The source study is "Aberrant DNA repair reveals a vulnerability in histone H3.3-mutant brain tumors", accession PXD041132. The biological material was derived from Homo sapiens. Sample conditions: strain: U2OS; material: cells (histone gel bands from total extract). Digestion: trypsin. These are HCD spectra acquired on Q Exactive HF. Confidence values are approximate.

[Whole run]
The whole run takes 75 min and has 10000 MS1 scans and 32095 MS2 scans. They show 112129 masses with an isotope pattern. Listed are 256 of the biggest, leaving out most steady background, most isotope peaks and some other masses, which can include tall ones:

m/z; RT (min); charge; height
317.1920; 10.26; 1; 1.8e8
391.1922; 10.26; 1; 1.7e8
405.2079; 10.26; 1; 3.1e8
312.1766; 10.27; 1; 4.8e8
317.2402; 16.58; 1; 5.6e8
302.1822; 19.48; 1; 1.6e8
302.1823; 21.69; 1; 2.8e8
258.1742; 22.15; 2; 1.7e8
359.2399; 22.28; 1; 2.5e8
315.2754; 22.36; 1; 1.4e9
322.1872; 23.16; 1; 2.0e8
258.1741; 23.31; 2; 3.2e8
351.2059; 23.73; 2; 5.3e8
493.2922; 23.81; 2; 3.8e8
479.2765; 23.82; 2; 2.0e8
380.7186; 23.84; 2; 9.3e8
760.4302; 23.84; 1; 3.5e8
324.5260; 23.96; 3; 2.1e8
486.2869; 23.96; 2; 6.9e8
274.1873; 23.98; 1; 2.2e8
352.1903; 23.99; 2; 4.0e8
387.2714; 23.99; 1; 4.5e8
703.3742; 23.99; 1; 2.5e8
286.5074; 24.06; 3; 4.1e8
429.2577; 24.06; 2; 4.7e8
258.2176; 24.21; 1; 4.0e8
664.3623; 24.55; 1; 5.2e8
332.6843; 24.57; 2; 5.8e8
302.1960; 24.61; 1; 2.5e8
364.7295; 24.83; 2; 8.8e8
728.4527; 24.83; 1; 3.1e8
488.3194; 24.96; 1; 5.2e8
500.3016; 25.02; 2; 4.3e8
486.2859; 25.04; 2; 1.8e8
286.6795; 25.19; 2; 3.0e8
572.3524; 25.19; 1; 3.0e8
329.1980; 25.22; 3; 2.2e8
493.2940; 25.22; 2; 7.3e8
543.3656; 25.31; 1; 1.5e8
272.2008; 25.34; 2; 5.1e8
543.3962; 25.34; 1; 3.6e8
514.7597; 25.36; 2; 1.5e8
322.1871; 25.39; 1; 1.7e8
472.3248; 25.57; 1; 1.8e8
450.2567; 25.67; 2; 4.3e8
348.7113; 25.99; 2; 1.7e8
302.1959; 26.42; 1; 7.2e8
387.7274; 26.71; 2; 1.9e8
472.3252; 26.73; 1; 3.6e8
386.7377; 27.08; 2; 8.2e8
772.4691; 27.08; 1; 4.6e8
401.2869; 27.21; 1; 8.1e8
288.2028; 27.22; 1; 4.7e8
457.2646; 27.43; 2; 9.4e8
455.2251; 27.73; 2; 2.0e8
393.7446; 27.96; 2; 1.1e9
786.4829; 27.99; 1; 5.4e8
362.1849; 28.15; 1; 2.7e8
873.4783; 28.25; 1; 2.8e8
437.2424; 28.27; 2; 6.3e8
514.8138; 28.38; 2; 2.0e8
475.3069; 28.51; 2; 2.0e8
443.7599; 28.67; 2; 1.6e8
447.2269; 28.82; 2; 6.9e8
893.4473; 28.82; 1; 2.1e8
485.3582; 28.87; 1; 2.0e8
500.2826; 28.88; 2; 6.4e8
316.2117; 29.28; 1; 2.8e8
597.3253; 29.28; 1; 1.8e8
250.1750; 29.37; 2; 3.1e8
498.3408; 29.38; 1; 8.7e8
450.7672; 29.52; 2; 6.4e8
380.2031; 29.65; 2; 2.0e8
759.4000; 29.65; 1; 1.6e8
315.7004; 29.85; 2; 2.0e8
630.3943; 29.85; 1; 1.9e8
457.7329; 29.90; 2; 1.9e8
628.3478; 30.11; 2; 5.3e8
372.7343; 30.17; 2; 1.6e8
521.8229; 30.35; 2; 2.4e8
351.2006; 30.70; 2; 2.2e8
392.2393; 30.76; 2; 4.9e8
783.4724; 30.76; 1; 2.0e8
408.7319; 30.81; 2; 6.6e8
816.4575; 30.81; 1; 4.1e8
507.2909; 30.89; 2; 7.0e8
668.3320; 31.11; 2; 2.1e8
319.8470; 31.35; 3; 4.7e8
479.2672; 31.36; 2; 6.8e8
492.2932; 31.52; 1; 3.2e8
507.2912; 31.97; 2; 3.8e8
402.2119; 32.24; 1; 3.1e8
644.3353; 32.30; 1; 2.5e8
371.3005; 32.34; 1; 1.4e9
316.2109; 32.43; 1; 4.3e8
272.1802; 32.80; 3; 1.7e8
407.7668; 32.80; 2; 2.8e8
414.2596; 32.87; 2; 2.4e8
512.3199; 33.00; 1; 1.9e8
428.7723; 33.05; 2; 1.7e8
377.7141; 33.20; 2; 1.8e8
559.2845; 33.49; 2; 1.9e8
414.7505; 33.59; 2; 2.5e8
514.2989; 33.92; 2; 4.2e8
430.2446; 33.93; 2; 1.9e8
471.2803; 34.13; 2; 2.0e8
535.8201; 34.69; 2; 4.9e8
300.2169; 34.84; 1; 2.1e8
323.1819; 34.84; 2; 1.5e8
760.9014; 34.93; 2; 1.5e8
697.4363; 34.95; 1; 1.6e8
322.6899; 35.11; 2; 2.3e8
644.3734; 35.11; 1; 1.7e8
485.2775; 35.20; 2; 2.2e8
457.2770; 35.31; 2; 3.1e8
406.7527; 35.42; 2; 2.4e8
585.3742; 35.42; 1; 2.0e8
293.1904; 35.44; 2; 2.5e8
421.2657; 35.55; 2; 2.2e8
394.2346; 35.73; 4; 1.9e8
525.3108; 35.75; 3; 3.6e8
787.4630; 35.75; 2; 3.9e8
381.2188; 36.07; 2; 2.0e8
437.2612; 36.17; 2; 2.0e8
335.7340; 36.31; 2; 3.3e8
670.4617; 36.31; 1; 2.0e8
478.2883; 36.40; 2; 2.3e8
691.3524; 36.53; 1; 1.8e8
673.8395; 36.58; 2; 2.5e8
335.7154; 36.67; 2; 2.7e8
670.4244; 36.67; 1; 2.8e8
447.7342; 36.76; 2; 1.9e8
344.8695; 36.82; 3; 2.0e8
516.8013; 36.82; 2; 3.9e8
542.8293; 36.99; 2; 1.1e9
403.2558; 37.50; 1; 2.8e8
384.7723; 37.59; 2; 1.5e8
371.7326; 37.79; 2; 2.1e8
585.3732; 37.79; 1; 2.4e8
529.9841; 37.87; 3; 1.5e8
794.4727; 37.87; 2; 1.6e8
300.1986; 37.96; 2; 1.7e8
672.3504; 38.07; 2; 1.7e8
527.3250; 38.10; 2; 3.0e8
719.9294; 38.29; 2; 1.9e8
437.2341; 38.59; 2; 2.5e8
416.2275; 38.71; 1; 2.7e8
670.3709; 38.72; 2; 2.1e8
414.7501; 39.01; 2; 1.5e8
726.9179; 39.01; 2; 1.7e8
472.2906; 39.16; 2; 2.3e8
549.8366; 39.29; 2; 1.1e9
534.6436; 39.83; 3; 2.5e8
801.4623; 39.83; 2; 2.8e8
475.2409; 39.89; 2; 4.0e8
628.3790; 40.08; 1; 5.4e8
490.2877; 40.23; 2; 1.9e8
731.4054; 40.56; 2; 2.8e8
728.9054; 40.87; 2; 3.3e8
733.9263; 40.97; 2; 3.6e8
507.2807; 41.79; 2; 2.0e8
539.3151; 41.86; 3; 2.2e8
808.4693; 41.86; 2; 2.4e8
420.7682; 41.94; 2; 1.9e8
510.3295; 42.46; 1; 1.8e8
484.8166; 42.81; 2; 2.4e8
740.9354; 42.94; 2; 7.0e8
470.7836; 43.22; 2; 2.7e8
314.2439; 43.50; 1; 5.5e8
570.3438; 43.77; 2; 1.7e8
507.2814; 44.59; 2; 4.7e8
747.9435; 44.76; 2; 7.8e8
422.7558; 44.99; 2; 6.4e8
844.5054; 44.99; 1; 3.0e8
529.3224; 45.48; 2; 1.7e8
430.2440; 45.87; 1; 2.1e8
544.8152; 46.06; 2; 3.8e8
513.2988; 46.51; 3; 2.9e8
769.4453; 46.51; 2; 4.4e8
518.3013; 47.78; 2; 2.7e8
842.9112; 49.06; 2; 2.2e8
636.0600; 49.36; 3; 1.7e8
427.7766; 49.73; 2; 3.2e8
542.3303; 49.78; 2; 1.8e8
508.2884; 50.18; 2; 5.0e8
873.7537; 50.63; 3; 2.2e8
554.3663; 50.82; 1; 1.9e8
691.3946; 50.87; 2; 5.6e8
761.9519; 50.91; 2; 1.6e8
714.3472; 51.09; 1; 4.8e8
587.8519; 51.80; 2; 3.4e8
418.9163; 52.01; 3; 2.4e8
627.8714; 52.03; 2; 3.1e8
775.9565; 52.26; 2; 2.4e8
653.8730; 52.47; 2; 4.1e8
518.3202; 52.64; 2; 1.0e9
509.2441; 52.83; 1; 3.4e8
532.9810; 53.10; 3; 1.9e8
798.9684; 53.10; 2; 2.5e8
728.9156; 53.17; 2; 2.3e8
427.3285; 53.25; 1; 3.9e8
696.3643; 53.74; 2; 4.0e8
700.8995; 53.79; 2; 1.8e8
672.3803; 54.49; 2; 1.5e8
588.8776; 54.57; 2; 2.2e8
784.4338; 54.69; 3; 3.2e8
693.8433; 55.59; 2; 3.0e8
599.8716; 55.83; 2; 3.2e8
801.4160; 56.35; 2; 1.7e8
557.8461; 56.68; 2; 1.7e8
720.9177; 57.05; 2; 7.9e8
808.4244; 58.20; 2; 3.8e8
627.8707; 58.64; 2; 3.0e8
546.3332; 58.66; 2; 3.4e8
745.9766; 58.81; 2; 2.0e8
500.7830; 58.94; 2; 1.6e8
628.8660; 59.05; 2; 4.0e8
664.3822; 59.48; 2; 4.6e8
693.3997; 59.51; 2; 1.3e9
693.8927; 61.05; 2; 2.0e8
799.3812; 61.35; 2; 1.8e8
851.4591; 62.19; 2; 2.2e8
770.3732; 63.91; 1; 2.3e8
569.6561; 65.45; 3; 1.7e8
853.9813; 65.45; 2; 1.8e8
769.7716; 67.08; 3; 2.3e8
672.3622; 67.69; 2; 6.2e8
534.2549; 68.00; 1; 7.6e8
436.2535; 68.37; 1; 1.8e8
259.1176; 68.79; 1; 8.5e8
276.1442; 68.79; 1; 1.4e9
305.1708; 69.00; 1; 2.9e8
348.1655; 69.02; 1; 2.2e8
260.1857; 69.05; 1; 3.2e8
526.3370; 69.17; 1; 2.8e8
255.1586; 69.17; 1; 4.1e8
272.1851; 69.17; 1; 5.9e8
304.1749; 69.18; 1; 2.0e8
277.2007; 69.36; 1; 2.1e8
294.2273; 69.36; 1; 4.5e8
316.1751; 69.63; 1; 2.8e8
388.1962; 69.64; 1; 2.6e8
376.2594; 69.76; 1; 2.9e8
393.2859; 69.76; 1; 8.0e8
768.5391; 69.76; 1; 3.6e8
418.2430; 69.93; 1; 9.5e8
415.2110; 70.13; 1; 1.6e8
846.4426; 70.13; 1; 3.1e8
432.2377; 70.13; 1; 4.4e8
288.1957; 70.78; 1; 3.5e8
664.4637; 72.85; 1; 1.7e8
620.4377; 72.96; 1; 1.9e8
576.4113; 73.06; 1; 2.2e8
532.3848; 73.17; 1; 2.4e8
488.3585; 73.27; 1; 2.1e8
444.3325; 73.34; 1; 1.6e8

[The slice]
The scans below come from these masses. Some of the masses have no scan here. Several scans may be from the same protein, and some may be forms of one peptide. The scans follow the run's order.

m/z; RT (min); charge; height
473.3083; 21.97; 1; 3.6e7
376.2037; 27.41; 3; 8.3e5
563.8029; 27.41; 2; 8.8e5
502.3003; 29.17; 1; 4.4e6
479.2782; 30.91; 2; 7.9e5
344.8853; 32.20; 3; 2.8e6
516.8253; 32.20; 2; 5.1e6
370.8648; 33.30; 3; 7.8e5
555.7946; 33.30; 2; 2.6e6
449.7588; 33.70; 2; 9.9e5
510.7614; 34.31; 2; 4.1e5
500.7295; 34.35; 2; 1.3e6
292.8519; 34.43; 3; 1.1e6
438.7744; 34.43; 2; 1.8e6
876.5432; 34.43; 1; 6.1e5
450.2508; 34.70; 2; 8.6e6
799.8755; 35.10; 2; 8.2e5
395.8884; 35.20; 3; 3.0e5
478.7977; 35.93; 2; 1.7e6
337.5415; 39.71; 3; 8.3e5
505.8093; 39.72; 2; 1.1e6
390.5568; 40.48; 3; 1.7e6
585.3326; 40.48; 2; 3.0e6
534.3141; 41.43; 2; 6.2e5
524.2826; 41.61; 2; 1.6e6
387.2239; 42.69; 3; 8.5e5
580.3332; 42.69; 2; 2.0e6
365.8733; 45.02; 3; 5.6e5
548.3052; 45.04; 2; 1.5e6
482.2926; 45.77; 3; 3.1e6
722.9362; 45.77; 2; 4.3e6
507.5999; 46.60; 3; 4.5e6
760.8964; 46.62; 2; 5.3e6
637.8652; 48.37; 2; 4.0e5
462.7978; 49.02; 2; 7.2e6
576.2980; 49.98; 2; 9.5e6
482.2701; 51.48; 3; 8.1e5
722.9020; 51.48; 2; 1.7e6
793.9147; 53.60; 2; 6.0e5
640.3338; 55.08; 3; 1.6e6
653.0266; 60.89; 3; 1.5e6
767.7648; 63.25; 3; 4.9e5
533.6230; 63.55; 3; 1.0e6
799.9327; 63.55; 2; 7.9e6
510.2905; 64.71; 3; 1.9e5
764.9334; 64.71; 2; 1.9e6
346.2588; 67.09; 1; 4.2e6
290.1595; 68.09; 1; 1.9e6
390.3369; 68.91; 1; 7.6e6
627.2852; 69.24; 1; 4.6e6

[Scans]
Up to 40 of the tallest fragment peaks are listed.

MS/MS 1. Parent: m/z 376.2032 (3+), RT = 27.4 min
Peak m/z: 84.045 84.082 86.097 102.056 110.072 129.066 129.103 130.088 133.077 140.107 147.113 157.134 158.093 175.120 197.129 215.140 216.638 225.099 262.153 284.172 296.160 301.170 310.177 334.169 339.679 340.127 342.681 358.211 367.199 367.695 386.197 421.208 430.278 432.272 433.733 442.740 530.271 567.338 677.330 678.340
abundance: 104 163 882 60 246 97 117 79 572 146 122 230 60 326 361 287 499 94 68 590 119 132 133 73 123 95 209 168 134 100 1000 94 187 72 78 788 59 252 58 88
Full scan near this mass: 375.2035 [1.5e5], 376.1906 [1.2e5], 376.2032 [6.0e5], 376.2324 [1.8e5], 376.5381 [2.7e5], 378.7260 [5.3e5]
Peak assignments:
  84.045 imm E-H2O
  86.097 imm L/I
  102.056 a1
  110.072 imm H
  158.093 y1-NH3
  175.120 y1
  215.140 a2
  216.638 y3²⁺
  225.099 internal SH
  334.169 y5-NH3²⁺
  340.127 internal SHD
  342.681 y5²⁺
  386.197 y6²⁺
  432.272 y3
  433.733 y7-H2O²⁺
  442.740 y7²⁺
  530.271 y4-NH3
  677.330 b6-H2O
Top candidate: EIISHDTRR
Match probability: 99%
Protein: NADH-cytochrome b5 reductase 3 (CYB5R3, P00387)

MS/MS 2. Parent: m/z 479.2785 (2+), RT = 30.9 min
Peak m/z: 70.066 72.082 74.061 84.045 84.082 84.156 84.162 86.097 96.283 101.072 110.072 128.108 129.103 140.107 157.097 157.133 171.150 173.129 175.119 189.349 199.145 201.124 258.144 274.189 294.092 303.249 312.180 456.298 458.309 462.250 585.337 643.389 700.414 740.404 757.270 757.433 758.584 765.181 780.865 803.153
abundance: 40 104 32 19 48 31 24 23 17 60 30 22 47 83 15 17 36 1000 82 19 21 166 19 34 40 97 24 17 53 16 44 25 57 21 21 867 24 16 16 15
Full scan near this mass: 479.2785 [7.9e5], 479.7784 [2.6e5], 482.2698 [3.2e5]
Peak assignments:
  72.082 imm V
  74.061 a1
  84.045 imm Q-NH3
  101.072 imm Q
  129.103 internal VG-CO
  157.097 internal VG
  173.129 a2
  175.119 y1
  201.124 b2
  258.144 b3
  274.189 y2
  458.309 y3
  643.389 y5
  700.414 y6
  740.404 y7-NH3
  757.433 y7
Top candidate: TVGGGQK[Propionyl]VR
Match probability: 90%
Protein: Multifunctional procollagen lysine hydroxylase and glycosyltransferase LH3 (PLOD3, O60568)

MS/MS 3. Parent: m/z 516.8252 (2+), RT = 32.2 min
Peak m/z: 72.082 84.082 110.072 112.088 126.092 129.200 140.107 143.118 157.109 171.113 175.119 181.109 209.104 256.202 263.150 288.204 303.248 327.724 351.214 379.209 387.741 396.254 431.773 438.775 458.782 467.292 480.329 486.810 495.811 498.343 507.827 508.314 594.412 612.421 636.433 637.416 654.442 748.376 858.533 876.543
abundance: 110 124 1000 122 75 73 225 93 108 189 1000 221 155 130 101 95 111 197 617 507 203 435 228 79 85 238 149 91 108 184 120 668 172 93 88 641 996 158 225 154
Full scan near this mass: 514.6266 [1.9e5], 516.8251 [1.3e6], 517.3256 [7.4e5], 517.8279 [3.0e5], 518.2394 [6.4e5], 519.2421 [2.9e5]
Peak assignments:
  72.082 imm V
  110.072 imm H
  112.088 imm R-NH3
  143.118 a2
  157.109 y1-H2O
  171.113 b2
  175.119 y1
  181.109 internal AH-CO
  209.104 internal AH
  327.724 y5²⁺
  351.214 a4
  379.209 b4
  387.741 y6-NH3²⁺
  396.254 y6²⁺
  431.773 y7²⁺
  458.782 y8-NH3²⁺
  467.292 y8²⁺
  480.329 internal PILR
  508.314 precursor-NH3²⁺
  637.416 y5-NH3
  654.442 y5
  858.533 b8
Top candidate: VAAHPILRR
Match probability: 99%
Protein: Sorting nexin-6 (SNX6, Q9UNH7)

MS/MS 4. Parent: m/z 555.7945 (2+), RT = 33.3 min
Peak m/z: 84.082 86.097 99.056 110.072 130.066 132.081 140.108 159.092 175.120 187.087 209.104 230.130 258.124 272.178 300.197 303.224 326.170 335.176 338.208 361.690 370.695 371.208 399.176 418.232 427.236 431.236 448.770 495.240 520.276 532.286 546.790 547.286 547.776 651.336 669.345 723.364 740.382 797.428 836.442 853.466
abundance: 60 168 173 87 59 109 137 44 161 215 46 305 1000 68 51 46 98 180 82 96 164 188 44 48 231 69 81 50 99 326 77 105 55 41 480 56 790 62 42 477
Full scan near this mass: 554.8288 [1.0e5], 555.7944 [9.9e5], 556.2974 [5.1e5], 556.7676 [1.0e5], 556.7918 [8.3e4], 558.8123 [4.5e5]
Peak assignments:
  86.097 imm L/I
  110.072 imm H
  159.092 imm W
  175.120 y1
  209.104 internal AH
  230.130 a2
  258.124 b2
  326.170 y5-H2O²⁺
  335.176 y5²⁺
  361.690 y6-H2O²⁺
  370.695 y6²⁺
  371.208 b3
  418.232 y7-H2O²⁺
  427.236 y7²⁺
  431.236 y3
  520.276 y8²⁺
  532.286 y4
  546.790 precursor-H2O²⁺
  547.286 precursor-NH3²⁺
  651.336 y5-H2O
  669.345 y5
  740.382 y6
  836.442 y7-NH3
  853.466 y7
Top candidate: AWIAHTQQR
Match probability: 99%
Protein: Reticulocalbin-3 (RCN3, Q96D15)

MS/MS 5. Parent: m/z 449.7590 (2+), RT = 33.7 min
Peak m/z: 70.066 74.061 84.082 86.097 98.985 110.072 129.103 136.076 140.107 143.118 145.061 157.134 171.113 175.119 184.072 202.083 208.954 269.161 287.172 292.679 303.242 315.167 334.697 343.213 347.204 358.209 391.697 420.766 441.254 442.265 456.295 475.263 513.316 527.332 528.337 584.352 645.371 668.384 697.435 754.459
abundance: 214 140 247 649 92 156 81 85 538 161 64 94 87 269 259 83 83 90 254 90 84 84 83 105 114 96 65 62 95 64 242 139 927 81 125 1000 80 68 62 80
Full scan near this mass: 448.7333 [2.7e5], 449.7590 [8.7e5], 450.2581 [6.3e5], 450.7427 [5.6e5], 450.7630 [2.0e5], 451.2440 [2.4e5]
Peak assignments:
  70.066 imm P
  86.097 imm L/I
  143.118 internal GL-CO
  145.061 b2
  171.113 internal GL
  175.119 y1
  184.072 b3-H2O
  202.083 b3
  287.172 a4
  292.679 y5²⁺
  315.167 b4
  456.295 y3
  513.316 y4
  584.352 y5
  697.435 y6
  754.459 y7
Top candidate: GSGLAGPK[Propionyl]R
Match probability: 85%
Protein: Actin-binding protein WASF2 (WASF2, Q9Y6W5)

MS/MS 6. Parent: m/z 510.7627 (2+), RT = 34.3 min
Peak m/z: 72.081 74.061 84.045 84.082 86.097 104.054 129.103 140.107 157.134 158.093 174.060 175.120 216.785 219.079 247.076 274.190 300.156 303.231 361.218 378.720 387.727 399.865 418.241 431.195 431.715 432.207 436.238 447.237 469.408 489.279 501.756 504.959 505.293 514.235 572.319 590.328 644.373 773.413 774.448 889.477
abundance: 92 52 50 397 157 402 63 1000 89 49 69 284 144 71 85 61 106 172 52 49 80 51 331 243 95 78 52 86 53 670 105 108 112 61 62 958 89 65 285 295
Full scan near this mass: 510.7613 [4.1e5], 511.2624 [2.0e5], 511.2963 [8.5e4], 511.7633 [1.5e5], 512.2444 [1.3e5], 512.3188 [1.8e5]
Peak assignments:
  72.081 imm V
  74.061 imm T
  104.054 imm M
  158.093 y1-NH3
  175.120 y1
  219.079 a2
  247.076 b2
  274.190 y2
  300.156 internal DK[Propionyl]
  361.218 y3
  378.720 y7-H2O²⁺
  387.727 y7²⁺
  418.241 y4
  431.195 b3
  436.238 y8-H2O²⁺
  489.279 y5
  501.756 precursor-H2O²⁺
  514.235 b4-H2O
  572.319 y6-H2O
  590.328 y6
  774.448 y7
  889.477 y8
Top candidate: MDK[Propionyl]TAGSVR
Match probability: 90%
Protein: Nuclear factor NF-kappa-B p100 subunit (NFKB2, Q00653)

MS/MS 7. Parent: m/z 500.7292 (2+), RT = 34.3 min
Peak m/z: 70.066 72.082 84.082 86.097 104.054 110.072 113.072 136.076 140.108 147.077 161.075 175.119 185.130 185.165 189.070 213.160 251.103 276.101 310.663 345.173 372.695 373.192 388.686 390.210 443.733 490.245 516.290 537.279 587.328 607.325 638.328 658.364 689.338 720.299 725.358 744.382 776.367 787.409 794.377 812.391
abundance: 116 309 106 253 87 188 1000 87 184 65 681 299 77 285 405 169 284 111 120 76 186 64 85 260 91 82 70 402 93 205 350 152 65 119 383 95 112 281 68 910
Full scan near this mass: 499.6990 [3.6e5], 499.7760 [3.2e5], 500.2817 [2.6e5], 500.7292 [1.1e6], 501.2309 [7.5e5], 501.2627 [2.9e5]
Peak assignments:
  104.054 imm M
  161.075 a2
  175.119 y1
  189.070 b2
  276.101 b3
  310.663 y5-H2O²⁺
  390.210 y3
  537.279 y4
  638.328 y5
  725.358 y6
  794.377 y7-H2O
  812.391 y7
Top candidate: GMSSTFSQR
Match probability: 99%
Protein: U5 small nuclear ribonucleoprotein TSSC4 (TSSC4, Q9Y5U2)
Probable second peptide in the scan: VLEAAAQAAR, 2+, precursor 500.28. Ions: b2 213.160, y5 516.290, y6 587.328, y7 658.364, y8 787.409

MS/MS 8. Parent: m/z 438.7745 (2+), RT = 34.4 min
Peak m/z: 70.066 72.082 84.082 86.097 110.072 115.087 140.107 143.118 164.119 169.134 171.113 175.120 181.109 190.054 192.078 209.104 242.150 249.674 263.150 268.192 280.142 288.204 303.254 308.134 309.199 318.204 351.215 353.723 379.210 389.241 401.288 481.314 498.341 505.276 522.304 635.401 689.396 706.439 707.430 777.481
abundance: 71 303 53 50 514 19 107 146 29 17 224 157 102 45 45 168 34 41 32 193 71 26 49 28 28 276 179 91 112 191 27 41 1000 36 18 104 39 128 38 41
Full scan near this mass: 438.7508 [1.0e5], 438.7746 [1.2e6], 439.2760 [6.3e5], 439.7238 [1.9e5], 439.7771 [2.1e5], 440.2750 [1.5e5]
Against scan 3, this peptide measures about 156.10 Da lighter. Recurring here: scan 3's b2, b4 and y1. Shifted by that mass, divided by the ion's charge: that scan's y5 to 498.341 (y4 here), y5²⁺ to 249.674 (y4²⁺ here), y6²⁺ to 318.204 (y5²⁺ here), y7²⁺ to 353.723 (y6²⁺ here), y8²⁺ to 389.241 (y7²⁺ here).
Peak assignments:
  70.066 imm P
  72.082 imm V
  86.097 imm L/I
  110.072 imm H
  143.118 a2
  171.113 b2
  175.120 y1
  181.109 internal AH-CO
  209.104 internal AH
  242.150 b3
  249.674 y4²⁺
  280.142 internal AAH
  288.204 y2
  318.204 y5²⁺
  351.215 a4
  353.723 y6²⁺
  379.210 b4
  389.241 y7²⁺
  401.288 y3
  481.314 y4-NH3
  498.341 y4
  635.401 y5
  706.439 y6
  777.481 y7
Top candidate: VAAHPILR
Match probability: 99%
Protein: Sorting nexin-6 (SNX6, Q9UNH7)

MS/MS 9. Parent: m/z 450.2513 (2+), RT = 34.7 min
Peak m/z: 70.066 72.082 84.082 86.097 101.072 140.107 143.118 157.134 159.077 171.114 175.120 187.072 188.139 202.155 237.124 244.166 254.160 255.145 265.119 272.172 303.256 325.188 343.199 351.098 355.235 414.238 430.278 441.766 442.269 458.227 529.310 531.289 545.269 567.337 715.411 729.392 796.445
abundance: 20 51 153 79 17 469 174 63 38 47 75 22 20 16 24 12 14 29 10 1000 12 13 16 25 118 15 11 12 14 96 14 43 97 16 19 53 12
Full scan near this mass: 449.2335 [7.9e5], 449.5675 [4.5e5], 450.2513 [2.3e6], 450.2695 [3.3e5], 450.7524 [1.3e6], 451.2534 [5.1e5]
Peak assignments:
  70.066 imm P
  86.097 imm L/I
  143.118 a2
  159.077 internal SA
  171.114 b2
  175.120 y1
  187.072 internal AD
  254.160 y2-H2O
  255.145 y2-NH3
  272.172 y2
  325.188 internal K[Propionyl]SA-H2O
  343.199 internal K[Propionyl]SA
  355.235 b3
  442.269 b4
  458.227 internal K[Propionyl]SAD
  545.269 y5
  729.392 y6
Top candidate: GLK[Propionyl]SADPR
Match probability: 90%
Protein: Glutathione S-transferase LANCL1 (LANCL1, O43813)

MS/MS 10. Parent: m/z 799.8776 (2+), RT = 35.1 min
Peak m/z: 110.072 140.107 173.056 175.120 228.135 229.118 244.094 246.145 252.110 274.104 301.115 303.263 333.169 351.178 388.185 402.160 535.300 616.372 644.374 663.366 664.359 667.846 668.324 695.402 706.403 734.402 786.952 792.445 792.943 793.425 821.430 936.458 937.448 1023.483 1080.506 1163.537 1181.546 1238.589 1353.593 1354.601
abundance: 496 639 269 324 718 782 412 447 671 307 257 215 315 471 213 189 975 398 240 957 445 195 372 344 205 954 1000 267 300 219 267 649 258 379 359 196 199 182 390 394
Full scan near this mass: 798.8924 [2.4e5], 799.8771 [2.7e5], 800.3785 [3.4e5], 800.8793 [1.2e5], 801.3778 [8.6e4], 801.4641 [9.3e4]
Peak assignments:
  110.072 imm H
  173.056 internal GD
  228.135 y2-H2O
  229.118 y2-NH3
  244.094 internal DQ
  246.145 y2
  252.110 b2
  274.104 internal ASD
  301.115 internal GDQ
  333.169 b3-H2O
  351.178 b3
  535.300 b4
  663.366 b5
  706.403 a6
  734.402 b6
  821.430 b7
  936.458 b8
  1023.483 b9
  1080.506 b10
  1163.537 b11-H2O
  1181.546 b11
  1238.589 b12
  1353.593 b13
  1354.601 b13 M+1
Top candidate: HNVK[Propionyl]QASDSGTGDQV
Match probability: 90%
Protein: Uncharacterized protein C3orf38 (C3orf38, Q5JPI3)

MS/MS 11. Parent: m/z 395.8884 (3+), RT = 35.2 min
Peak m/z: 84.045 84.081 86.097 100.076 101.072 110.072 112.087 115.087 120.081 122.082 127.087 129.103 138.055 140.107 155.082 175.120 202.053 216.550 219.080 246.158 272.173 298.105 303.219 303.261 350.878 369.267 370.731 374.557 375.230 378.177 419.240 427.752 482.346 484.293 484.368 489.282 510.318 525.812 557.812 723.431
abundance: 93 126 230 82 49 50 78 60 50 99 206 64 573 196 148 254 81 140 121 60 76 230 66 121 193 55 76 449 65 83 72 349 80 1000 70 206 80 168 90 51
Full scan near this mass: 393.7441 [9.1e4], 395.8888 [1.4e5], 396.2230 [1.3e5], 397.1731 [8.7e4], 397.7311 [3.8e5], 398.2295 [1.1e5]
Peak assignments:
  86.097 imm L/I
  112.087 imm R-NH3
  155.082 b2-CH4SO
  175.120 y1
  219.080 b2
  272.173 y2
  370.731 y6²⁺
  374.557 precursor-CH4SO³⁺
  419.240 y7-NH3²⁺
  427.752 y7²⁺
  484.293 y8²⁺
  510.318 y4-NH3
  525.812 y9-CH4SO²⁺
  557.812 y9²⁺
  723.431 y6-NH3
Top candidate: AM[Oxidation]LNNVVRPR
Match probability: 99%
Protein: Protein HTATIP2 (HTATIP2, Q9BUP3)

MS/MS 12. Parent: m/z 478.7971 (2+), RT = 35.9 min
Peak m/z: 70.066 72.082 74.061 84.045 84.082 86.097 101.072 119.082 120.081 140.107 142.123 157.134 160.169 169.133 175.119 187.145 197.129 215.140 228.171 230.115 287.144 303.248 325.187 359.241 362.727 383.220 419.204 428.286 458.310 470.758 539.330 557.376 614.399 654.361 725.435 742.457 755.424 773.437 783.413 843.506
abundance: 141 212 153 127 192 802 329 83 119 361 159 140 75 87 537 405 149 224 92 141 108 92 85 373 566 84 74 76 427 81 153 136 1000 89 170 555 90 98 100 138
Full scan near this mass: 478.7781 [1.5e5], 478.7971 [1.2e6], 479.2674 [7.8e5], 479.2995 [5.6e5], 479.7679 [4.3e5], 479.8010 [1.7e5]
Peak assignments:
  72.082 imm V
  74.061 imm T
  84.045 imm Q-NH3
  86.097 imm L/I
  101.072 imm Q
  175.119 y1
  187.145 a2
  197.129 b2-H2O
  215.140 b2
  230.115 internal TQ
  325.187 b3-H2O
  359.241 y2
  458.310 y3
  557.376 y4
  614.399 y5
  725.435 y6-NH3
  742.457 y6
  843.506 y7
Top candidate: LTQGVVK[Propionyl]R
Match probability: 90%
Protein: NEDD8-activating enzyme E1 catalytic subunit (UBA3, Q8TBC4)

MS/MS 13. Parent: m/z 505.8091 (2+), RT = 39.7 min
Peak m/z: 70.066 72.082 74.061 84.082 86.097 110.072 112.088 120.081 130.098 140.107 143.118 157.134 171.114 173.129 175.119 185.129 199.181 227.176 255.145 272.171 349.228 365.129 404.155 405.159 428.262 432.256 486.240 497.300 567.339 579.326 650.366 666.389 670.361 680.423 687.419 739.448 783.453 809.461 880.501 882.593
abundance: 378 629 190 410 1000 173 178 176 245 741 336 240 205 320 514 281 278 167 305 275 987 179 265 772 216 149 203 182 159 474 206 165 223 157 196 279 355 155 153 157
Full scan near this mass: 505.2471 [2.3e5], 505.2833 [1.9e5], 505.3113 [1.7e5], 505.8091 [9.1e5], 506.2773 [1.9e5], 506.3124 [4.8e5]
Peak assignments:
  70.066 imm P
  72.082 imm V
  86.097 imm L/I
  112.088 imm R-NH3
  157.134 a2
  175.119 y1
  185.129 b2
  255.145 y2-NH3
  272.171 y2
  349.228 y6²⁺
  428.262 y4
  497.300 precursor-NH3²⁺
  567.339 y5-NH3
  680.423 y6-NH3
  739.448 b7
  809.461 y7-NH3
  880.501 y8-NH3
Top candidate: LAELRGVPR
Match probability: 85%
Protein: Dihydropyrimidinase-related protein 2 (DPYSL2, Q16555)

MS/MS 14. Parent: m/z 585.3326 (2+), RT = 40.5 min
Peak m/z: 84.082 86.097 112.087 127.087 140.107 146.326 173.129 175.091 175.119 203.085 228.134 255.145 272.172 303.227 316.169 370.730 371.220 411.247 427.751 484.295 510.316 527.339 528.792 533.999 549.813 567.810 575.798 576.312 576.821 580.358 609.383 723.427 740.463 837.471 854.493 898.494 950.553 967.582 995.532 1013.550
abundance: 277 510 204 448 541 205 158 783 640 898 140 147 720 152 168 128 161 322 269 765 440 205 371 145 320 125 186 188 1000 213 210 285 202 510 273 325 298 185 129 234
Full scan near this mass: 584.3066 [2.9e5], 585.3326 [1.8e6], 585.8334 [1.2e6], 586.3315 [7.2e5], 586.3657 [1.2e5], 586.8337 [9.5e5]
Against scan 11, this peptide measures about 15.99 Da lighter. The peaks in common include scan 11's y1, y2, y6²⁺, y7²⁺ and y8²⁺. Moved by the same mass, divided by the ion's charge: that scan's b2 to 203.085, y9²⁺ to 549.813.
Peak assignments:
  86.097 imm L/I
  112.087 imm R-NH3
  175.091 a2
  175.119 y1
  203.085 b2
  228.134 internal LN
  255.145 y2-NH3
  272.172 y2
  316.169 b3
  370.730 y6²⁺
  411.247 y3-NH3
  427.751 y7²⁺
  484.295 y8²⁺
  510.316 y4-NH3
  527.339 y4
  549.813 y9²⁺
  576.821 precursor-NH3²⁺
  609.383 y5-NH3
  723.427 y6-NH3
  837.471 y7-NH3
  854.493 y7
  898.494 b8
  950.553 y8-NH3
  967.582 y8
Top candidate: AMLNNVVRPR
Match probability: 99%
Protein: Protein HTATIP2 (HTATIP2, Q9BUP3)

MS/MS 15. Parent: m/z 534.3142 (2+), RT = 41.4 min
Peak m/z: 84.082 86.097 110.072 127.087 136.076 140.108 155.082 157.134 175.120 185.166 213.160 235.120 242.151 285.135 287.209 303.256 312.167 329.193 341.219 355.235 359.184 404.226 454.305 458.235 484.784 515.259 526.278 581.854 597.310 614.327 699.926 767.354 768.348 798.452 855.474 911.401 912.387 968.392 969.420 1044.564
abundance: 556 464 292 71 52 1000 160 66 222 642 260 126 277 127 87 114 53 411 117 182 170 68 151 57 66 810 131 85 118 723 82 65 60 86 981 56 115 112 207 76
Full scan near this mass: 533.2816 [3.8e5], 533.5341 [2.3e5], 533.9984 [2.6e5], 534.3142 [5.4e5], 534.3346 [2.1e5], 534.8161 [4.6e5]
Peak assignments:
  86.097 imm L/I
  127.087 internal PG-CO
  155.082 internal PG
  175.120 y1
  185.166 a2
  213.160 b2
  242.151 internal GK[Propionyl]
  312.167 y3-NH3
  329.193 y3
  341.219 internal GK[Propionyl]V
  355.235 internal LGK[Propionyl]
  454.305 b4
  458.235 y4
  484.784 y9²⁺
  515.259 y5
  597.310 y6-NH3
  614.327 y6
  798.452 y7
  855.474 y8
Top candidate: VLGK[Propionyl]VGEPGR
Match probability: 90%
Protein: U5 small nuclear ribonucleoprotein TSSC4 (TSSC4, Q9Y5U2)

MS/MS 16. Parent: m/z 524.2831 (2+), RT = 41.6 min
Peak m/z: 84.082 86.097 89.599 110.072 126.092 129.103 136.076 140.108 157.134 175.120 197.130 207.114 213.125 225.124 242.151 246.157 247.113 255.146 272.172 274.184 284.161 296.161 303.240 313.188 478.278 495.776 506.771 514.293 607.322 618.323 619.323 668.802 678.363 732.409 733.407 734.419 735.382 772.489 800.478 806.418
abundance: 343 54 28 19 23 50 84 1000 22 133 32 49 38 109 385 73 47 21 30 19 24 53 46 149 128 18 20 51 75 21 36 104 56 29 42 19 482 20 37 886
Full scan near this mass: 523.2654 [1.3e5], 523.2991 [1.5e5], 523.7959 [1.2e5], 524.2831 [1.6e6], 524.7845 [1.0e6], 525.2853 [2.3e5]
Peak assignments:
  175.120 y1
  225.124 b2-NH3
  242.151 b2
  296.161 b3-NH3
  313.188 b3
  478.278 y4
  495.776 y9²⁺
  607.322 y5
  678.363 y6
  735.382 y7
  806.418 y8
Top candidate: GK[Propionyl]AGAEGFVR
Match probability: 90%
Protein: Protein HTATIP2 (HTATIP2, Q9BUP3)

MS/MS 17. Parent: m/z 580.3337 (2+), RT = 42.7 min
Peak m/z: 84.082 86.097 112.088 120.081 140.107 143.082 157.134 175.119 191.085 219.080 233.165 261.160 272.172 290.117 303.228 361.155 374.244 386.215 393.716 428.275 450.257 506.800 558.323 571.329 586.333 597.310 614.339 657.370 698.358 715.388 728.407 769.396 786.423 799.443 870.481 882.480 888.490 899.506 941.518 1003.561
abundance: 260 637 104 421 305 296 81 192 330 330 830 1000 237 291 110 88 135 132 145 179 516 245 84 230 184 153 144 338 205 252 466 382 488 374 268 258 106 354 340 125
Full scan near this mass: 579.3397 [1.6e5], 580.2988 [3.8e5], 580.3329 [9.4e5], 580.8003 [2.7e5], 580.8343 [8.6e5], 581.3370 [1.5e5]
Peak assignments:
  86.097 imm L/I
  112.088 imm R-NH3
  120.081 imm F
  175.119 y1
  233.165 a2
  261.160 b2
  272.172 y2
  374.244 b3
  393.716 y7²⁺
  428.275 y3
  450.257 y8²⁺
  506.800 y9²⁺
  571.329 precursor-H2O²⁺
  597.310 y5-NH3
  614.339 y5
  698.358 y6-NH3
  715.388 y6
  769.396 y7-NH3
  786.423 y7
  870.481 b8-H2O
  882.480 y8-NH3
  888.490 b8
  899.506 y8
Top candidate: FLIATGERPR
Match probability: 99%
Protein: Thioredoxin reductase 1, cytoplasmic (TXNRD1, Q16881)

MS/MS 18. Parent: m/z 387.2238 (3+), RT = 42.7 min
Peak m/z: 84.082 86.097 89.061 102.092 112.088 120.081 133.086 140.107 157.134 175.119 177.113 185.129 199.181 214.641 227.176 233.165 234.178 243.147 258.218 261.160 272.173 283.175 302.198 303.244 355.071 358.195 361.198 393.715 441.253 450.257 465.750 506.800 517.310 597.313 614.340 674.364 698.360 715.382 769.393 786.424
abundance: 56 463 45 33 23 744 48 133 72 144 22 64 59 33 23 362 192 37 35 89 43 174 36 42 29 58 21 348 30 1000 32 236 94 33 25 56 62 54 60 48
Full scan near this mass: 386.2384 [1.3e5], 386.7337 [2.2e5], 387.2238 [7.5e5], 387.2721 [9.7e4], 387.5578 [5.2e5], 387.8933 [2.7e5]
Same neutral mass as scan 17, in a different charge state and at about the same time. The peaks in common include that scan's y1, y2, y5, y6, y7, y7²⁺, y8²⁺ and y9²⁺.
Peak assignments:
  86.097 imm L/I
  112.088 imm R-NH3
  120.081 imm F
  157.134 internal IA-CO
  175.119 y1
  185.129 internal IA
  199.181 internal LI-CO
  214.641 y3²⁺
  227.176 internal LI
  233.165 a2
  243.147 b2-H2O
  261.160 b2
  272.173 y2
  358.195 y6²⁺
  393.715 y7²⁺
  441.253 y8-H2O²⁺
  450.257 y8²⁺
  506.800 y9²⁺
  597.313 y5-NH3
  614.340 y5
  698.360 y6-NH3
  715.382 y6
  769.393 y7-NH3
  786.424 y7
Top candidate: FLIATGERPR
Match probability: 99%
Protein: Thioredoxin reductase 1, cytoplasmic (TXNRD1, Q16881)

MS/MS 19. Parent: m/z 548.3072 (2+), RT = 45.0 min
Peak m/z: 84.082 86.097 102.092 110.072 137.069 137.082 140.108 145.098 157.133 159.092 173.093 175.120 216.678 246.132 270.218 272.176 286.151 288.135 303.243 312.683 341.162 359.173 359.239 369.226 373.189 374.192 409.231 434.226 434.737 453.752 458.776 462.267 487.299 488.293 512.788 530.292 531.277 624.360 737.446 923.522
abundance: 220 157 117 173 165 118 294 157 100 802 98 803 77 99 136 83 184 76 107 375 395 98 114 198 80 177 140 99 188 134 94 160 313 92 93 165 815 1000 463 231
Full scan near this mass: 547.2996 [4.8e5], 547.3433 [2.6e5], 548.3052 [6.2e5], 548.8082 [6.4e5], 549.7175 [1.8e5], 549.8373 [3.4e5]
Peak assignments:
  86.097 imm L/I
  110.072 imm H
  145.098 a2
  159.092 imm W
  173.093 b2
  175.120 y1
  288.135 internal TW
  312.683 y5²⁺
  341.162 b3-H2O
  359.173 b3
  359.239 y3
  369.226 y6²⁺
  453.752 y7-NH3²⁺
  462.267 y7²⁺
  487.299 y4
  512.788 y8²⁺
  624.360 y5
  737.446 y6
  923.522 y7
Top candidate: ATWLHQALR
Match probability: 99%
Protein: C-terminal-binding protein 1 (CTBP1, Q13363)

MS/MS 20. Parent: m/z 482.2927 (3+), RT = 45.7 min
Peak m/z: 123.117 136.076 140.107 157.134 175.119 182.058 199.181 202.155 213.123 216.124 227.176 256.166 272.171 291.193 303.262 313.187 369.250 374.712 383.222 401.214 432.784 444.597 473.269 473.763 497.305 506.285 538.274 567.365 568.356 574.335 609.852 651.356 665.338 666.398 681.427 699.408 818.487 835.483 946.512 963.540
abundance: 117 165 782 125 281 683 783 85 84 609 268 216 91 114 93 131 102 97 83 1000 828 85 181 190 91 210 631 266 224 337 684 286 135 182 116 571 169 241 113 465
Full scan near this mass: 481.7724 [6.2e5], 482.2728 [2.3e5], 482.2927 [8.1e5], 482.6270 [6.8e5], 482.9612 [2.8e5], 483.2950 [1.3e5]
Peak assignments:
  175.119 y1
  199.181 a2
  227.176 b2
  256.166 internal AK[Propionyl]
  313.187 internal K[Propionyl]Q
  369.250 internal LAK[Propionyl]
  401.214 y3
  444.597 y10³⁺
  473.269 y7-H2O²⁺
  473.763 y7-NH3²⁺
  538.274 y4
  574.335 y8²⁺
  609.852 y9²⁺
  651.356 y5
  666.398 y10²⁺
  835.483 y6
  946.512 y7-NH3
  963.540 y7
Top candidate: ILAK[Propionyl]QK[Propionyl]IHPER
Match probability: 90%
Protein: N-lysine methyltransferase SMYD2 (SMYD2, Q9NRG4)

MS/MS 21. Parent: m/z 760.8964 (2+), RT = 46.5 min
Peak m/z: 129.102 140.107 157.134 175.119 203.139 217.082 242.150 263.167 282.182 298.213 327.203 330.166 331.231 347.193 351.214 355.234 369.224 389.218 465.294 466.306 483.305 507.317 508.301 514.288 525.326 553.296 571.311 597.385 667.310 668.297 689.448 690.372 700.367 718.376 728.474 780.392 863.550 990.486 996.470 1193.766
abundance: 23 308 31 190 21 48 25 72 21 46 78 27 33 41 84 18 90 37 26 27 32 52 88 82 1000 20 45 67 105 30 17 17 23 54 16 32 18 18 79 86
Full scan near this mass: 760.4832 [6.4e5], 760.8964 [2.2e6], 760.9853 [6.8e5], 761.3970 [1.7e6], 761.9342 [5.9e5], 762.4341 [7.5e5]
Peak assignments:
  175.119 y1
  217.082 b2
  242.150 internal K[Propionyl]G
  298.213 internal IK[Propionyl]
  330.166 b3
  351.214 internal PPR
  355.234 internal IK[Propionyl]G
  389.218 internal K[Propionyl]GF
  507.317 y4-H2O
  508.301 y4-NH3
  514.288 b4
  525.326 y4
  553.296 b5-H2O
  571.311 b5
  700.367 b6-H2O
  718.376 b6
  990.486 y8-NH3
  996.470 b8
Top candidate: SEIK[Propionyl]GFYDPPRR
Match probability: 90%
Protein: Heterogeneous nuclear ribonucleoprotein H3 (HNRNPH3, P31942)

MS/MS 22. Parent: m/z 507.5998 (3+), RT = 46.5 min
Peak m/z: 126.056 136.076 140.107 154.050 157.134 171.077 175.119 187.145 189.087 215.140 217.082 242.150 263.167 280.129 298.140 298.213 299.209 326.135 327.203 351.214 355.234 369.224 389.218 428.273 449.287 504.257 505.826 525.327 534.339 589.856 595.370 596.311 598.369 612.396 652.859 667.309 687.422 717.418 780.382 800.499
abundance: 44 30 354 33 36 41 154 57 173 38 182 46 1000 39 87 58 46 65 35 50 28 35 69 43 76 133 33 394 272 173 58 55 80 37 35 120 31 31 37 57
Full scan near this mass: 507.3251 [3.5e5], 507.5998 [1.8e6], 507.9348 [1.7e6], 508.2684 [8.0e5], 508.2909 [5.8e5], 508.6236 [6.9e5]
Same neutral mass as scan 21, in a different charge state and at about the same time. Shared peaks include that scan's b2, y1 and y4.
Peak assignments:
  136.076 imm Y
  175.119 y1
  189.087 a2
  217.082 b2
  242.150 internal K[Propionyl]G
  263.167 y4²⁺
  298.213 internal IK[Propionyl]
  351.214 internal PPR
  355.234 internal IK[Propionyl]G
  389.218 internal K[Propionyl]GF
  428.273 y3
  504.257 y8²⁺
  525.327 y4
  652.859 y10²⁺
Top candidate: SEIK[Propionyl]GFYDPPRR
Match probability: 90%
Protein: Heterogeneous nuclear ribonucleoprotein H3 (HNRNPH3, P31942)

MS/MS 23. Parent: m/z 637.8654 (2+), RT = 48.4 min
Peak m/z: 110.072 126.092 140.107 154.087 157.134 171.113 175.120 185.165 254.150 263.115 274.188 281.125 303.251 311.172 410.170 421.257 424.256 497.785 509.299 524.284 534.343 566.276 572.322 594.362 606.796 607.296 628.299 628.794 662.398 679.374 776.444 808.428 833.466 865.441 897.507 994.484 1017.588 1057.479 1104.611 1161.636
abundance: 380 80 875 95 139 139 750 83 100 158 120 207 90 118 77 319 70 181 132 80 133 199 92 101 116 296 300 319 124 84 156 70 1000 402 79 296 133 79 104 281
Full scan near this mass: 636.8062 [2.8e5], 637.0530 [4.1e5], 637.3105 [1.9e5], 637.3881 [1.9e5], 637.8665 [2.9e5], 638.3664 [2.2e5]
Peak assignments:
  171.113 b2
  175.120 y1
  274.188 y2
  421.257 y3
  424.256 b4-H2O
  509.299 y8²⁺
  534.343 y4
  572.322 y10-H2O²⁺
  662.398 y5
  776.444 y6
  833.466 y7
  1017.588 y8
  1104.611 y9
  1161.636 y10
Top candidate: IGSK[Propionyl]GNQIFVR
Match probability: 90%
Protein: Myelin expression factor 2 (MYEF2, Q9P2K5)

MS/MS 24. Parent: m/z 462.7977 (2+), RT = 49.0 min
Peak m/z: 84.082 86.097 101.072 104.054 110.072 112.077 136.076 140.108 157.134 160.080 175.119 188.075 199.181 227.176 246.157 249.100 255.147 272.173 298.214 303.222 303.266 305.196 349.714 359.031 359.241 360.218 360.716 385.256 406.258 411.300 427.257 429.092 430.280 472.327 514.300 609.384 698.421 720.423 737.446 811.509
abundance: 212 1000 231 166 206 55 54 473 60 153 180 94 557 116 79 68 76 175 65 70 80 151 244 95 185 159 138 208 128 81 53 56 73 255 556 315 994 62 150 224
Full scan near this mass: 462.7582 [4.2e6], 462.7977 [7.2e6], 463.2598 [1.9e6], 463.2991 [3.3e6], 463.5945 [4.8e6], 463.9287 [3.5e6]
Peak assignments:
  86.097 imm L/I
  175.119 y1
  199.181 a2
  227.176 b2
  255.147 y2-NH3
  272.173 y2
  298.214 internal LK[Propionyl]
  349.714 y5²⁺
  385.256 y3
  406.258 y6²⁺
  411.300 b3
  427.257 internal LK[Propionyl]E
  514.300 y4
  698.421 y5
  811.509 y6
Top candidate: LLK[Propionyl]ELPR
Match probability: 90%
Protein: PDZ domain-containing protein GIPC1 (GIPC1, O14908)

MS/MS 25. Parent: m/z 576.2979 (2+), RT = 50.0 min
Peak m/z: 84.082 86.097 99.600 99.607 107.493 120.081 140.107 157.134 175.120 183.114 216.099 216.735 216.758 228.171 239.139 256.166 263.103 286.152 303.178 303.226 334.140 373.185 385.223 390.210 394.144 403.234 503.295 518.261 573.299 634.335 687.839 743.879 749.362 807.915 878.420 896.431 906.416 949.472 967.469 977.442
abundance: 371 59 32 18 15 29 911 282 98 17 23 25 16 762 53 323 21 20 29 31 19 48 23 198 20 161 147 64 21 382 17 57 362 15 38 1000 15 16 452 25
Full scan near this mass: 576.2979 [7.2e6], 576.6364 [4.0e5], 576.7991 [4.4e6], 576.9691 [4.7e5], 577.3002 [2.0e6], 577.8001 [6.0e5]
Peak assignments:
  86.097 imm L/I
  120.081 imm F
  157.134 a1
  175.120 y1
  216.099 internal SQ
  228.171 a2
  239.139 b2-NH3
  256.166 b2
  263.103 internal FD
  286.152 y2-NH3
  303.178 y2
  334.140 internal AFD
  373.185 y3-NH3
  385.223 b3-H2O
  390.210 y3
  394.144 internal FDM
  403.234 b3
  503.295 y4
  518.261 b4
  634.335 y5
  749.362 y6
  878.420 y7-H2O
  896.431 y7
  967.469 y8
Top candidate: K[Propionyl]AFDMISQR
Match probability: 85%
Other contenders: [Propionyl]-KAFDMISQR, 5%
Same sequence; the site is what is uncertain.
Protein: PDZ domain-containing protein GIPC1 (GIPC1, O14908)

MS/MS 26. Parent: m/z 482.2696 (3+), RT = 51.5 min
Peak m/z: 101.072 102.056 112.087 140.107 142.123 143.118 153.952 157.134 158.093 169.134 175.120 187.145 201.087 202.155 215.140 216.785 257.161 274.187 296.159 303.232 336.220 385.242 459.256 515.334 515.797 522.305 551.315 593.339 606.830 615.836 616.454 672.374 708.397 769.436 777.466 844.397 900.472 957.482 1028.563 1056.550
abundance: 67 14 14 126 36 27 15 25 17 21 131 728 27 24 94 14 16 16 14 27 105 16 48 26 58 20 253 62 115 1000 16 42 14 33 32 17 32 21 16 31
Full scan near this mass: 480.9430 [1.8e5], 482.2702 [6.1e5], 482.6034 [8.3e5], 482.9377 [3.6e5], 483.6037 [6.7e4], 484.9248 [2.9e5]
Peak assignments:
  102.056 imm E
  112.087 imm R-NH3
  158.093 y1-NH3
  175.120 y1
  187.145 a2
  201.087 internal EA
  215.140 b2
  257.161 y2-NH3
  274.187 y2
  336.220 y6²⁺
  459.256 y8²⁺
  515.334 y5
  515.797 y9²⁺
  551.315 y10²⁺
  606.830 y11-H2O²⁺
  615.836 y11²⁺
  672.374 y12²⁺
  769.436 y7-NH3
  900.472 y8-NH3
Top candidate: TIEALMDRGAIVR
Match probability: 99%
Protein: Small ribosomal subunit protein bS6m (MRPS6, P82932)

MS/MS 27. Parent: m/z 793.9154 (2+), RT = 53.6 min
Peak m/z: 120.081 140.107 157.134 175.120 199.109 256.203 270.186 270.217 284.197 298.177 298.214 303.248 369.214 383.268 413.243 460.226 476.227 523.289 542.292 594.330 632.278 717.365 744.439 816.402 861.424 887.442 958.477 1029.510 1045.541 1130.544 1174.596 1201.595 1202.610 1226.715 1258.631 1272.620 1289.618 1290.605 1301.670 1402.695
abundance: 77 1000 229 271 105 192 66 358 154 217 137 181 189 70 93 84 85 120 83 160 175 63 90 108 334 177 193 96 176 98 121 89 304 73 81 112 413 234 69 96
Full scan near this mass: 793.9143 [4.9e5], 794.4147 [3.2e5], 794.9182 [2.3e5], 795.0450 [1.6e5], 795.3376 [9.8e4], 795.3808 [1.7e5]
Peak assignments:
  157.134 a1
  175.120 y1
  270.217 a2
  298.214 b2
  413.243 b3
  476.227 y3
  542.292 b4
  717.365 y5
  861.424 y7
  1045.541 y8
  1174.596 y9
  1289.618 y10
  1402.695 y11
Top candidate: K[Propionyl]LDEK[Propionyl]GSLQWDR
Match probability: 90%
Protein: 5'-nucleotidase domain-containing protein 2 (NT5DC2, Q9H857)

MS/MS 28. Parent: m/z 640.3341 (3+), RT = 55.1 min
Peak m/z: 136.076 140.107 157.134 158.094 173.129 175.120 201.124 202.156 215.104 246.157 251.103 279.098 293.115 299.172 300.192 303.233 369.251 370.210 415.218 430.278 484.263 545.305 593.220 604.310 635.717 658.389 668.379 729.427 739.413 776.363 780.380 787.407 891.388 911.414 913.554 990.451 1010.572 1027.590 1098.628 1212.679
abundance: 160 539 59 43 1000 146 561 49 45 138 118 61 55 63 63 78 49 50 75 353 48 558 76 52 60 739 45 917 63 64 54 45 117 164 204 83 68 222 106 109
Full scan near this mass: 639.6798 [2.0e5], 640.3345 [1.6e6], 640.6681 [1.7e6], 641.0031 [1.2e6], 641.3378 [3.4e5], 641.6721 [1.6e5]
Peak assignments:
  136.076 imm Y
  158.094 y1-NH3
  173.129 a2
  175.120 y1
  201.124 b2
  215.104 internal VD
  246.157 y2
  251.103 internal DY-CO
  279.098 internal DY
  293.115 internal YE
  299.172 internal NK[Propionyl]
  300.192 b3
  369.251 internal K[Propionyl]AL
  370.210 internal ANK[Propionyl]
  415.218 b4
  430.278 y3
  545.305 y4
  658.389 y5
  729.427 y6
  913.554 y7
  1010.572 y8-NH3
  1027.590 y8
  1098.628 y9
  1212.679 y10
Top candidate: SLVDYENANK[Propionyl]ALDK[Propionyl]AR
Match probability: 90%
Protein: Sorting nexin-6 (SNX6, Q9UNH7)

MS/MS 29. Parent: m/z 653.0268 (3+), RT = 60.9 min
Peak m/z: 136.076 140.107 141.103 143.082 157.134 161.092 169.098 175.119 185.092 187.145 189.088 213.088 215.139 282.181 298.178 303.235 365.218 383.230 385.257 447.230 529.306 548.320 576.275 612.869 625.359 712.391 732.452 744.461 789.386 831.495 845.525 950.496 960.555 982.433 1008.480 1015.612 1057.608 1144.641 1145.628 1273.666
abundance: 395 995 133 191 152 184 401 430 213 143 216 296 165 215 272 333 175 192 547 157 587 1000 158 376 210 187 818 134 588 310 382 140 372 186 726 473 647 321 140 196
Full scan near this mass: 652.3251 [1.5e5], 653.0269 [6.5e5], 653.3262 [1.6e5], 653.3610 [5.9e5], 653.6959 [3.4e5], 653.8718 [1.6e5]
Peak assignments:
  136.076 imm Y
  141.103 internal PA-CO
  161.092 a2
  169.098 internal PA
  175.119 y1
  185.092 internal SP
  187.145 internal IT-CO
  189.088 b2
  213.088 internal PD
  215.139 internal IT
  282.181 internal PAI
  383.230 internal TPAI
  385.257 y3
  529.306 y8²⁺
  548.320 y4
  625.359 internal PAITLE
  845.525 y6
  960.555 y7
  1057.608 y8
  1144.641 y9
Top candidate: STPAITLESPDIK[Propionyl]YPLR
Match probability: 90%
Protein: NADH-cytochrome b5 reductase 3 (CYB5R3, P00387)

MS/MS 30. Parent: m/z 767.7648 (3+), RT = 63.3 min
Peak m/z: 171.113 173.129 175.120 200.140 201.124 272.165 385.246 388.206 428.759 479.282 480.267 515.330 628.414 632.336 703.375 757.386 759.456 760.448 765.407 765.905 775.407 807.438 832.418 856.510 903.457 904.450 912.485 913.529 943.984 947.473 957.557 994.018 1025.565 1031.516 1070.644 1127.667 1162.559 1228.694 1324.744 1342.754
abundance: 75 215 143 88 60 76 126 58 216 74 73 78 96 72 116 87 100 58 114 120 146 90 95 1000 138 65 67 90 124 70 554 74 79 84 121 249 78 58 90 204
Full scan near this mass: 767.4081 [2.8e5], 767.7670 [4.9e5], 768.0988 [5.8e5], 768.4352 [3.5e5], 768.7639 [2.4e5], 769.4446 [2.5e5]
Peak assignments:
  171.113 internal GI
  173.129 a2
  175.120 y1
  201.124 b2
  385.246 b3
  388.206 b7²⁺
  428.759 y7²⁺
  479.282 y8²⁺
  480.267 b9²⁺
  515.330 y4
  628.414 y5
  757.386 b7-H2O
  759.456 y6
  775.407 b7
  856.510 y7
  957.557 y8
  1070.644 y9
  1127.667 y10
  1324.744 y13-H2O
  1342.754 y13
Top candidate: TVK[Propionyl]SVGM[Oxidation]IAGGTGITPMLQVIR
Match probability: 90%
Protein: NADH-cytochrome b5 reductase 3 (CYB5R3, P00387)

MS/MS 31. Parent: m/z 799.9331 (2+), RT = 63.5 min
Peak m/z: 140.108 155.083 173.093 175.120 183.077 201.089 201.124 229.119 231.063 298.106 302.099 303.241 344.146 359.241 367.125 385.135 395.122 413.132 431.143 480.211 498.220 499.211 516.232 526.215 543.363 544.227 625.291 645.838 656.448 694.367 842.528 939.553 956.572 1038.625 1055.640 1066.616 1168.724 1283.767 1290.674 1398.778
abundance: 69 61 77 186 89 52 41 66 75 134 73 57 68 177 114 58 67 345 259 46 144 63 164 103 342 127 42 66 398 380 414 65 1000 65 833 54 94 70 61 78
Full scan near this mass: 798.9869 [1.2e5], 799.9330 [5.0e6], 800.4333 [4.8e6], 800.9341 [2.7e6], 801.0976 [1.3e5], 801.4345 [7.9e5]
Peak assignments:
  173.093 a2
  175.120 y1
  183.077 b2-H2O
  201.089 b2
  201.124 internal DI-CO
  229.119 internal DI
  231.063 internal DD
  298.106 b3-H2O
  302.099 internal ADD
  344.146 internal DDI
  359.241 y2
  413.132 b4-H2O
  431.143 b4
  516.232 a5
  526.215 b5-H2O
  543.363 y3
  544.227 b5
  625.291 b6-H2O
  656.448 y4
  842.528 y5
  939.553 y6-NH3
  956.572 y6
  1055.640 y7
  1168.724 y8
  1398.778 y10
Top candidate: EADDIVNWLK[Propionyl]K[Propionyl]R
Match probability: 90%
Protein: Protein disulfide-isomerase (P4HB, P07237)

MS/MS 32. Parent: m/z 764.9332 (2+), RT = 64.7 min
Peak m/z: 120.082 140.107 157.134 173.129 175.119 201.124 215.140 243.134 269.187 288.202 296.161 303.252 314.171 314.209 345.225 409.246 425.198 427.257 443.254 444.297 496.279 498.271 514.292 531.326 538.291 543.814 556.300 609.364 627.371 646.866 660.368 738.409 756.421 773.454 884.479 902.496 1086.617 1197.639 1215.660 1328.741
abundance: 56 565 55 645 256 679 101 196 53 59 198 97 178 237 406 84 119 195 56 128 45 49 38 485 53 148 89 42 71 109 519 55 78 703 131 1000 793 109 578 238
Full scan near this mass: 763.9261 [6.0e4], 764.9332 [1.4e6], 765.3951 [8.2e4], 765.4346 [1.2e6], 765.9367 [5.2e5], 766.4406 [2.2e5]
Peak assignments:
  173.129 a2
  175.119 y1
  201.124 b2
  215.140 internal LE-CO
  243.134 internal LE
  288.202 y2
  296.161 internal EK[Propionyl]-H2O
  314.171 internal EK[Propionyl]
  314.209 b3
  345.225 y3
  409.246 internal LEK[Propionyl]-H2O
  427.257 internal LEK[Propionyl]
  443.254 b4
  444.297 y4
  531.326 y5
  543.814 y9²⁺
  556.300 internal LEK[Propionyl]E
  609.364 b5-H2O
  627.371 b5
  660.368 y6
  738.409 b6-H2O
  756.421 b6
  773.454 y7
  884.479 y8-H2O
  902.496 y8
  1086.617 y9
  1197.639 y10-H2O
  1215.660 y10
  1328.741 y11
Top candidate: SLLEK[Propionyl]ELESVGIR
Match probability: 90%
Protein: Developmentally-regulated GTP-binding protein 2 (DRG2, P55039)

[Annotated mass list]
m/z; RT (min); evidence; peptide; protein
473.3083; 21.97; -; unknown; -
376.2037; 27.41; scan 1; EIISHDTRR; CYB5R3
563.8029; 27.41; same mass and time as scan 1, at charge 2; EIISHDTRR; CYB5R3
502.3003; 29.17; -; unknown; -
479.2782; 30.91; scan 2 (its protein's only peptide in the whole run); TVGGGQK[Propionyl]VR; PLOD3 (rests on one peptide)
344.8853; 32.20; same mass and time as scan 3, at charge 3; VAAHPILRR; SNX6
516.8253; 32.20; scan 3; VAAHPILRR; SNX6
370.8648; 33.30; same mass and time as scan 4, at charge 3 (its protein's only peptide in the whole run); AWIAHTQQR; RCN3 (rests on one peptide)
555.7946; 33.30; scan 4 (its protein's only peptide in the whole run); AWIAHTQQR; RCN3 (rests on one peptide)
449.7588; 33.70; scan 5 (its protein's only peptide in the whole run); GSGLAGPK[Propionyl]R; WASF2 (rests on one peptide)
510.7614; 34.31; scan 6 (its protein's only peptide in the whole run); MDK[Propionyl]TAGSVR; NFKB2 (rests on one peptide)
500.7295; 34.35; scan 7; GMSSTFSQR; TSSC4
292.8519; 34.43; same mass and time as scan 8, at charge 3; VAAHPILR; SNX6
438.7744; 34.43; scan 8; VAAHPILR; SNX6
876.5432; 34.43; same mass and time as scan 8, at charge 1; VAAHPILR; SNX6
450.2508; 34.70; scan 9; GLK[Propionyl]SADPR; LANCL1
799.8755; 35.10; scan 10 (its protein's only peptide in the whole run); HNVK[Propionyl]QASDSGTGDQV; C3orf38 (rests on one peptide)
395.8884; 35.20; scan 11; AM[Oxidation]LNNVVRPR; HTATIP2
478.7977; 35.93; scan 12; LTQGVVK[Propionyl]R; UBA3
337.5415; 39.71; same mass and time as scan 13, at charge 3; LAELRGVPR; DPYSL2
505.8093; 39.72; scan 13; LAELRGVPR; DPYSL2
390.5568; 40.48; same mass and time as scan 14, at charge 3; AMLNNVVRPR; HTATIP2
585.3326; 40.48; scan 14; AMLNNVVRPR; HTATIP2
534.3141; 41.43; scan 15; VLGK[Propionyl]VGEPGR; TSSC4
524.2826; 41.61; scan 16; GK[Propionyl]AGAEGFVR; HTATIP2
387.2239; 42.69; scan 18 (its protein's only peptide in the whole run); FLIATGERPR; TXNRD1 (rests on one peptide)
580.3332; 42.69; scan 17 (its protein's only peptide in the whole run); FLIATGERPR; TXNRD1 (rests on one peptide)
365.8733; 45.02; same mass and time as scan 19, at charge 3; ATWLHQALR; CTBP1
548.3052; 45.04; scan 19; ATWLHQALR; CTBP1
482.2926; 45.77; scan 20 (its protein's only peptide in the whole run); ILAK[Propionyl]QK[Propionyl]IHPER; SMYD2 (rests on one peptide)
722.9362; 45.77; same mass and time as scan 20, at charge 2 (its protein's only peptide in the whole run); ILAK[Propionyl]QK[Propionyl]IHPER; SMYD2 (rests on one peptide)
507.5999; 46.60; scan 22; SEIK[Propionyl]GFYDPPRR; HNRNPH3
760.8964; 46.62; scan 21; SEIK[Propionyl]GFYDPPRR; HNRNPH3
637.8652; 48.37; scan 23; IGSK[Propionyl]GNQIFVR; MYEF2
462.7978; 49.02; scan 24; LLK[Propionyl]ELPR; GIPC1
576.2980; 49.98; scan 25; K[Propionyl]AFDMISQR (site uncertain); GIPC1
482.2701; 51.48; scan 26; TIEALMDRGAIVR; MRPS6
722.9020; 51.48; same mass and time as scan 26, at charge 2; TIEALMDRGAIVR; MRPS6
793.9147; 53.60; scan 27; K[Propionyl]LDEK[Propionyl]GSLQWDR; NT5DC2
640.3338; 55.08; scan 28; SLVDYENANK[Propionyl]ALDK[Propionyl]AR; SNX6
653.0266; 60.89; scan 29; STPAITLESPDIK[Propionyl]YPLR; CYB5R3
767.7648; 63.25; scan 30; TVK[Propionyl]SVGM[Oxidation]IAGGTGITPMLQVIR; CYB5R3
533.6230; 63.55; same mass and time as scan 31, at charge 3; EADDIVNWLK[Propionyl]K[Propionyl]R; P4HB
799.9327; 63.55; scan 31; EADDIVNWLK[Propionyl]K[Propionyl]R; P4HB
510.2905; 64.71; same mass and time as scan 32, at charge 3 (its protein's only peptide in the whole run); SLLEK[Propionyl]ELESVGIR; DRG2 (rests on one peptide)
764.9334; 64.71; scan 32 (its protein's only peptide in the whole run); SLLEK[Propionyl]ELESVGIR; DRG2 (rests on one peptide)
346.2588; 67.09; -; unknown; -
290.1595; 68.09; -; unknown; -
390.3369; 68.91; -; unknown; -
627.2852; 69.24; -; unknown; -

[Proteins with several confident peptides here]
- Scans 1, 29 and 30: 3 peptides of NADH-cytochrome b5 reductase 3 (CYB5R3, P00387). These scans cover residues 30-46, 51-59 and 171-192 of its 301 residues.
- Scans 3, 8 and 28: 3 peptides of Sorting nexin-6 (SNX6, Q9UNH7). These scans cover residues 151-159 and 316-331 of its 406 residues.
- Scans 7 and 15: 2 peptides of U5 small nuclear ribonucleoprotein TSSC4 (TSSC4, Q9Y5U2). These scans cover residues 84-92 and 231-240 of its 329 residues.
- Scans 11, 14 and 16: 2 peptides of Protein HTATIP2 (HTATIP2, Q9BUP3). These scans cover residues 97-106 and 209-218 of its 242 residues.
- Scans 24 and 25: 2 peptides of PDZ domain-containing protein GIPC1 (GIPC1, O14908). These scans cover residues 197-203 and 216-224 of its 333 residues.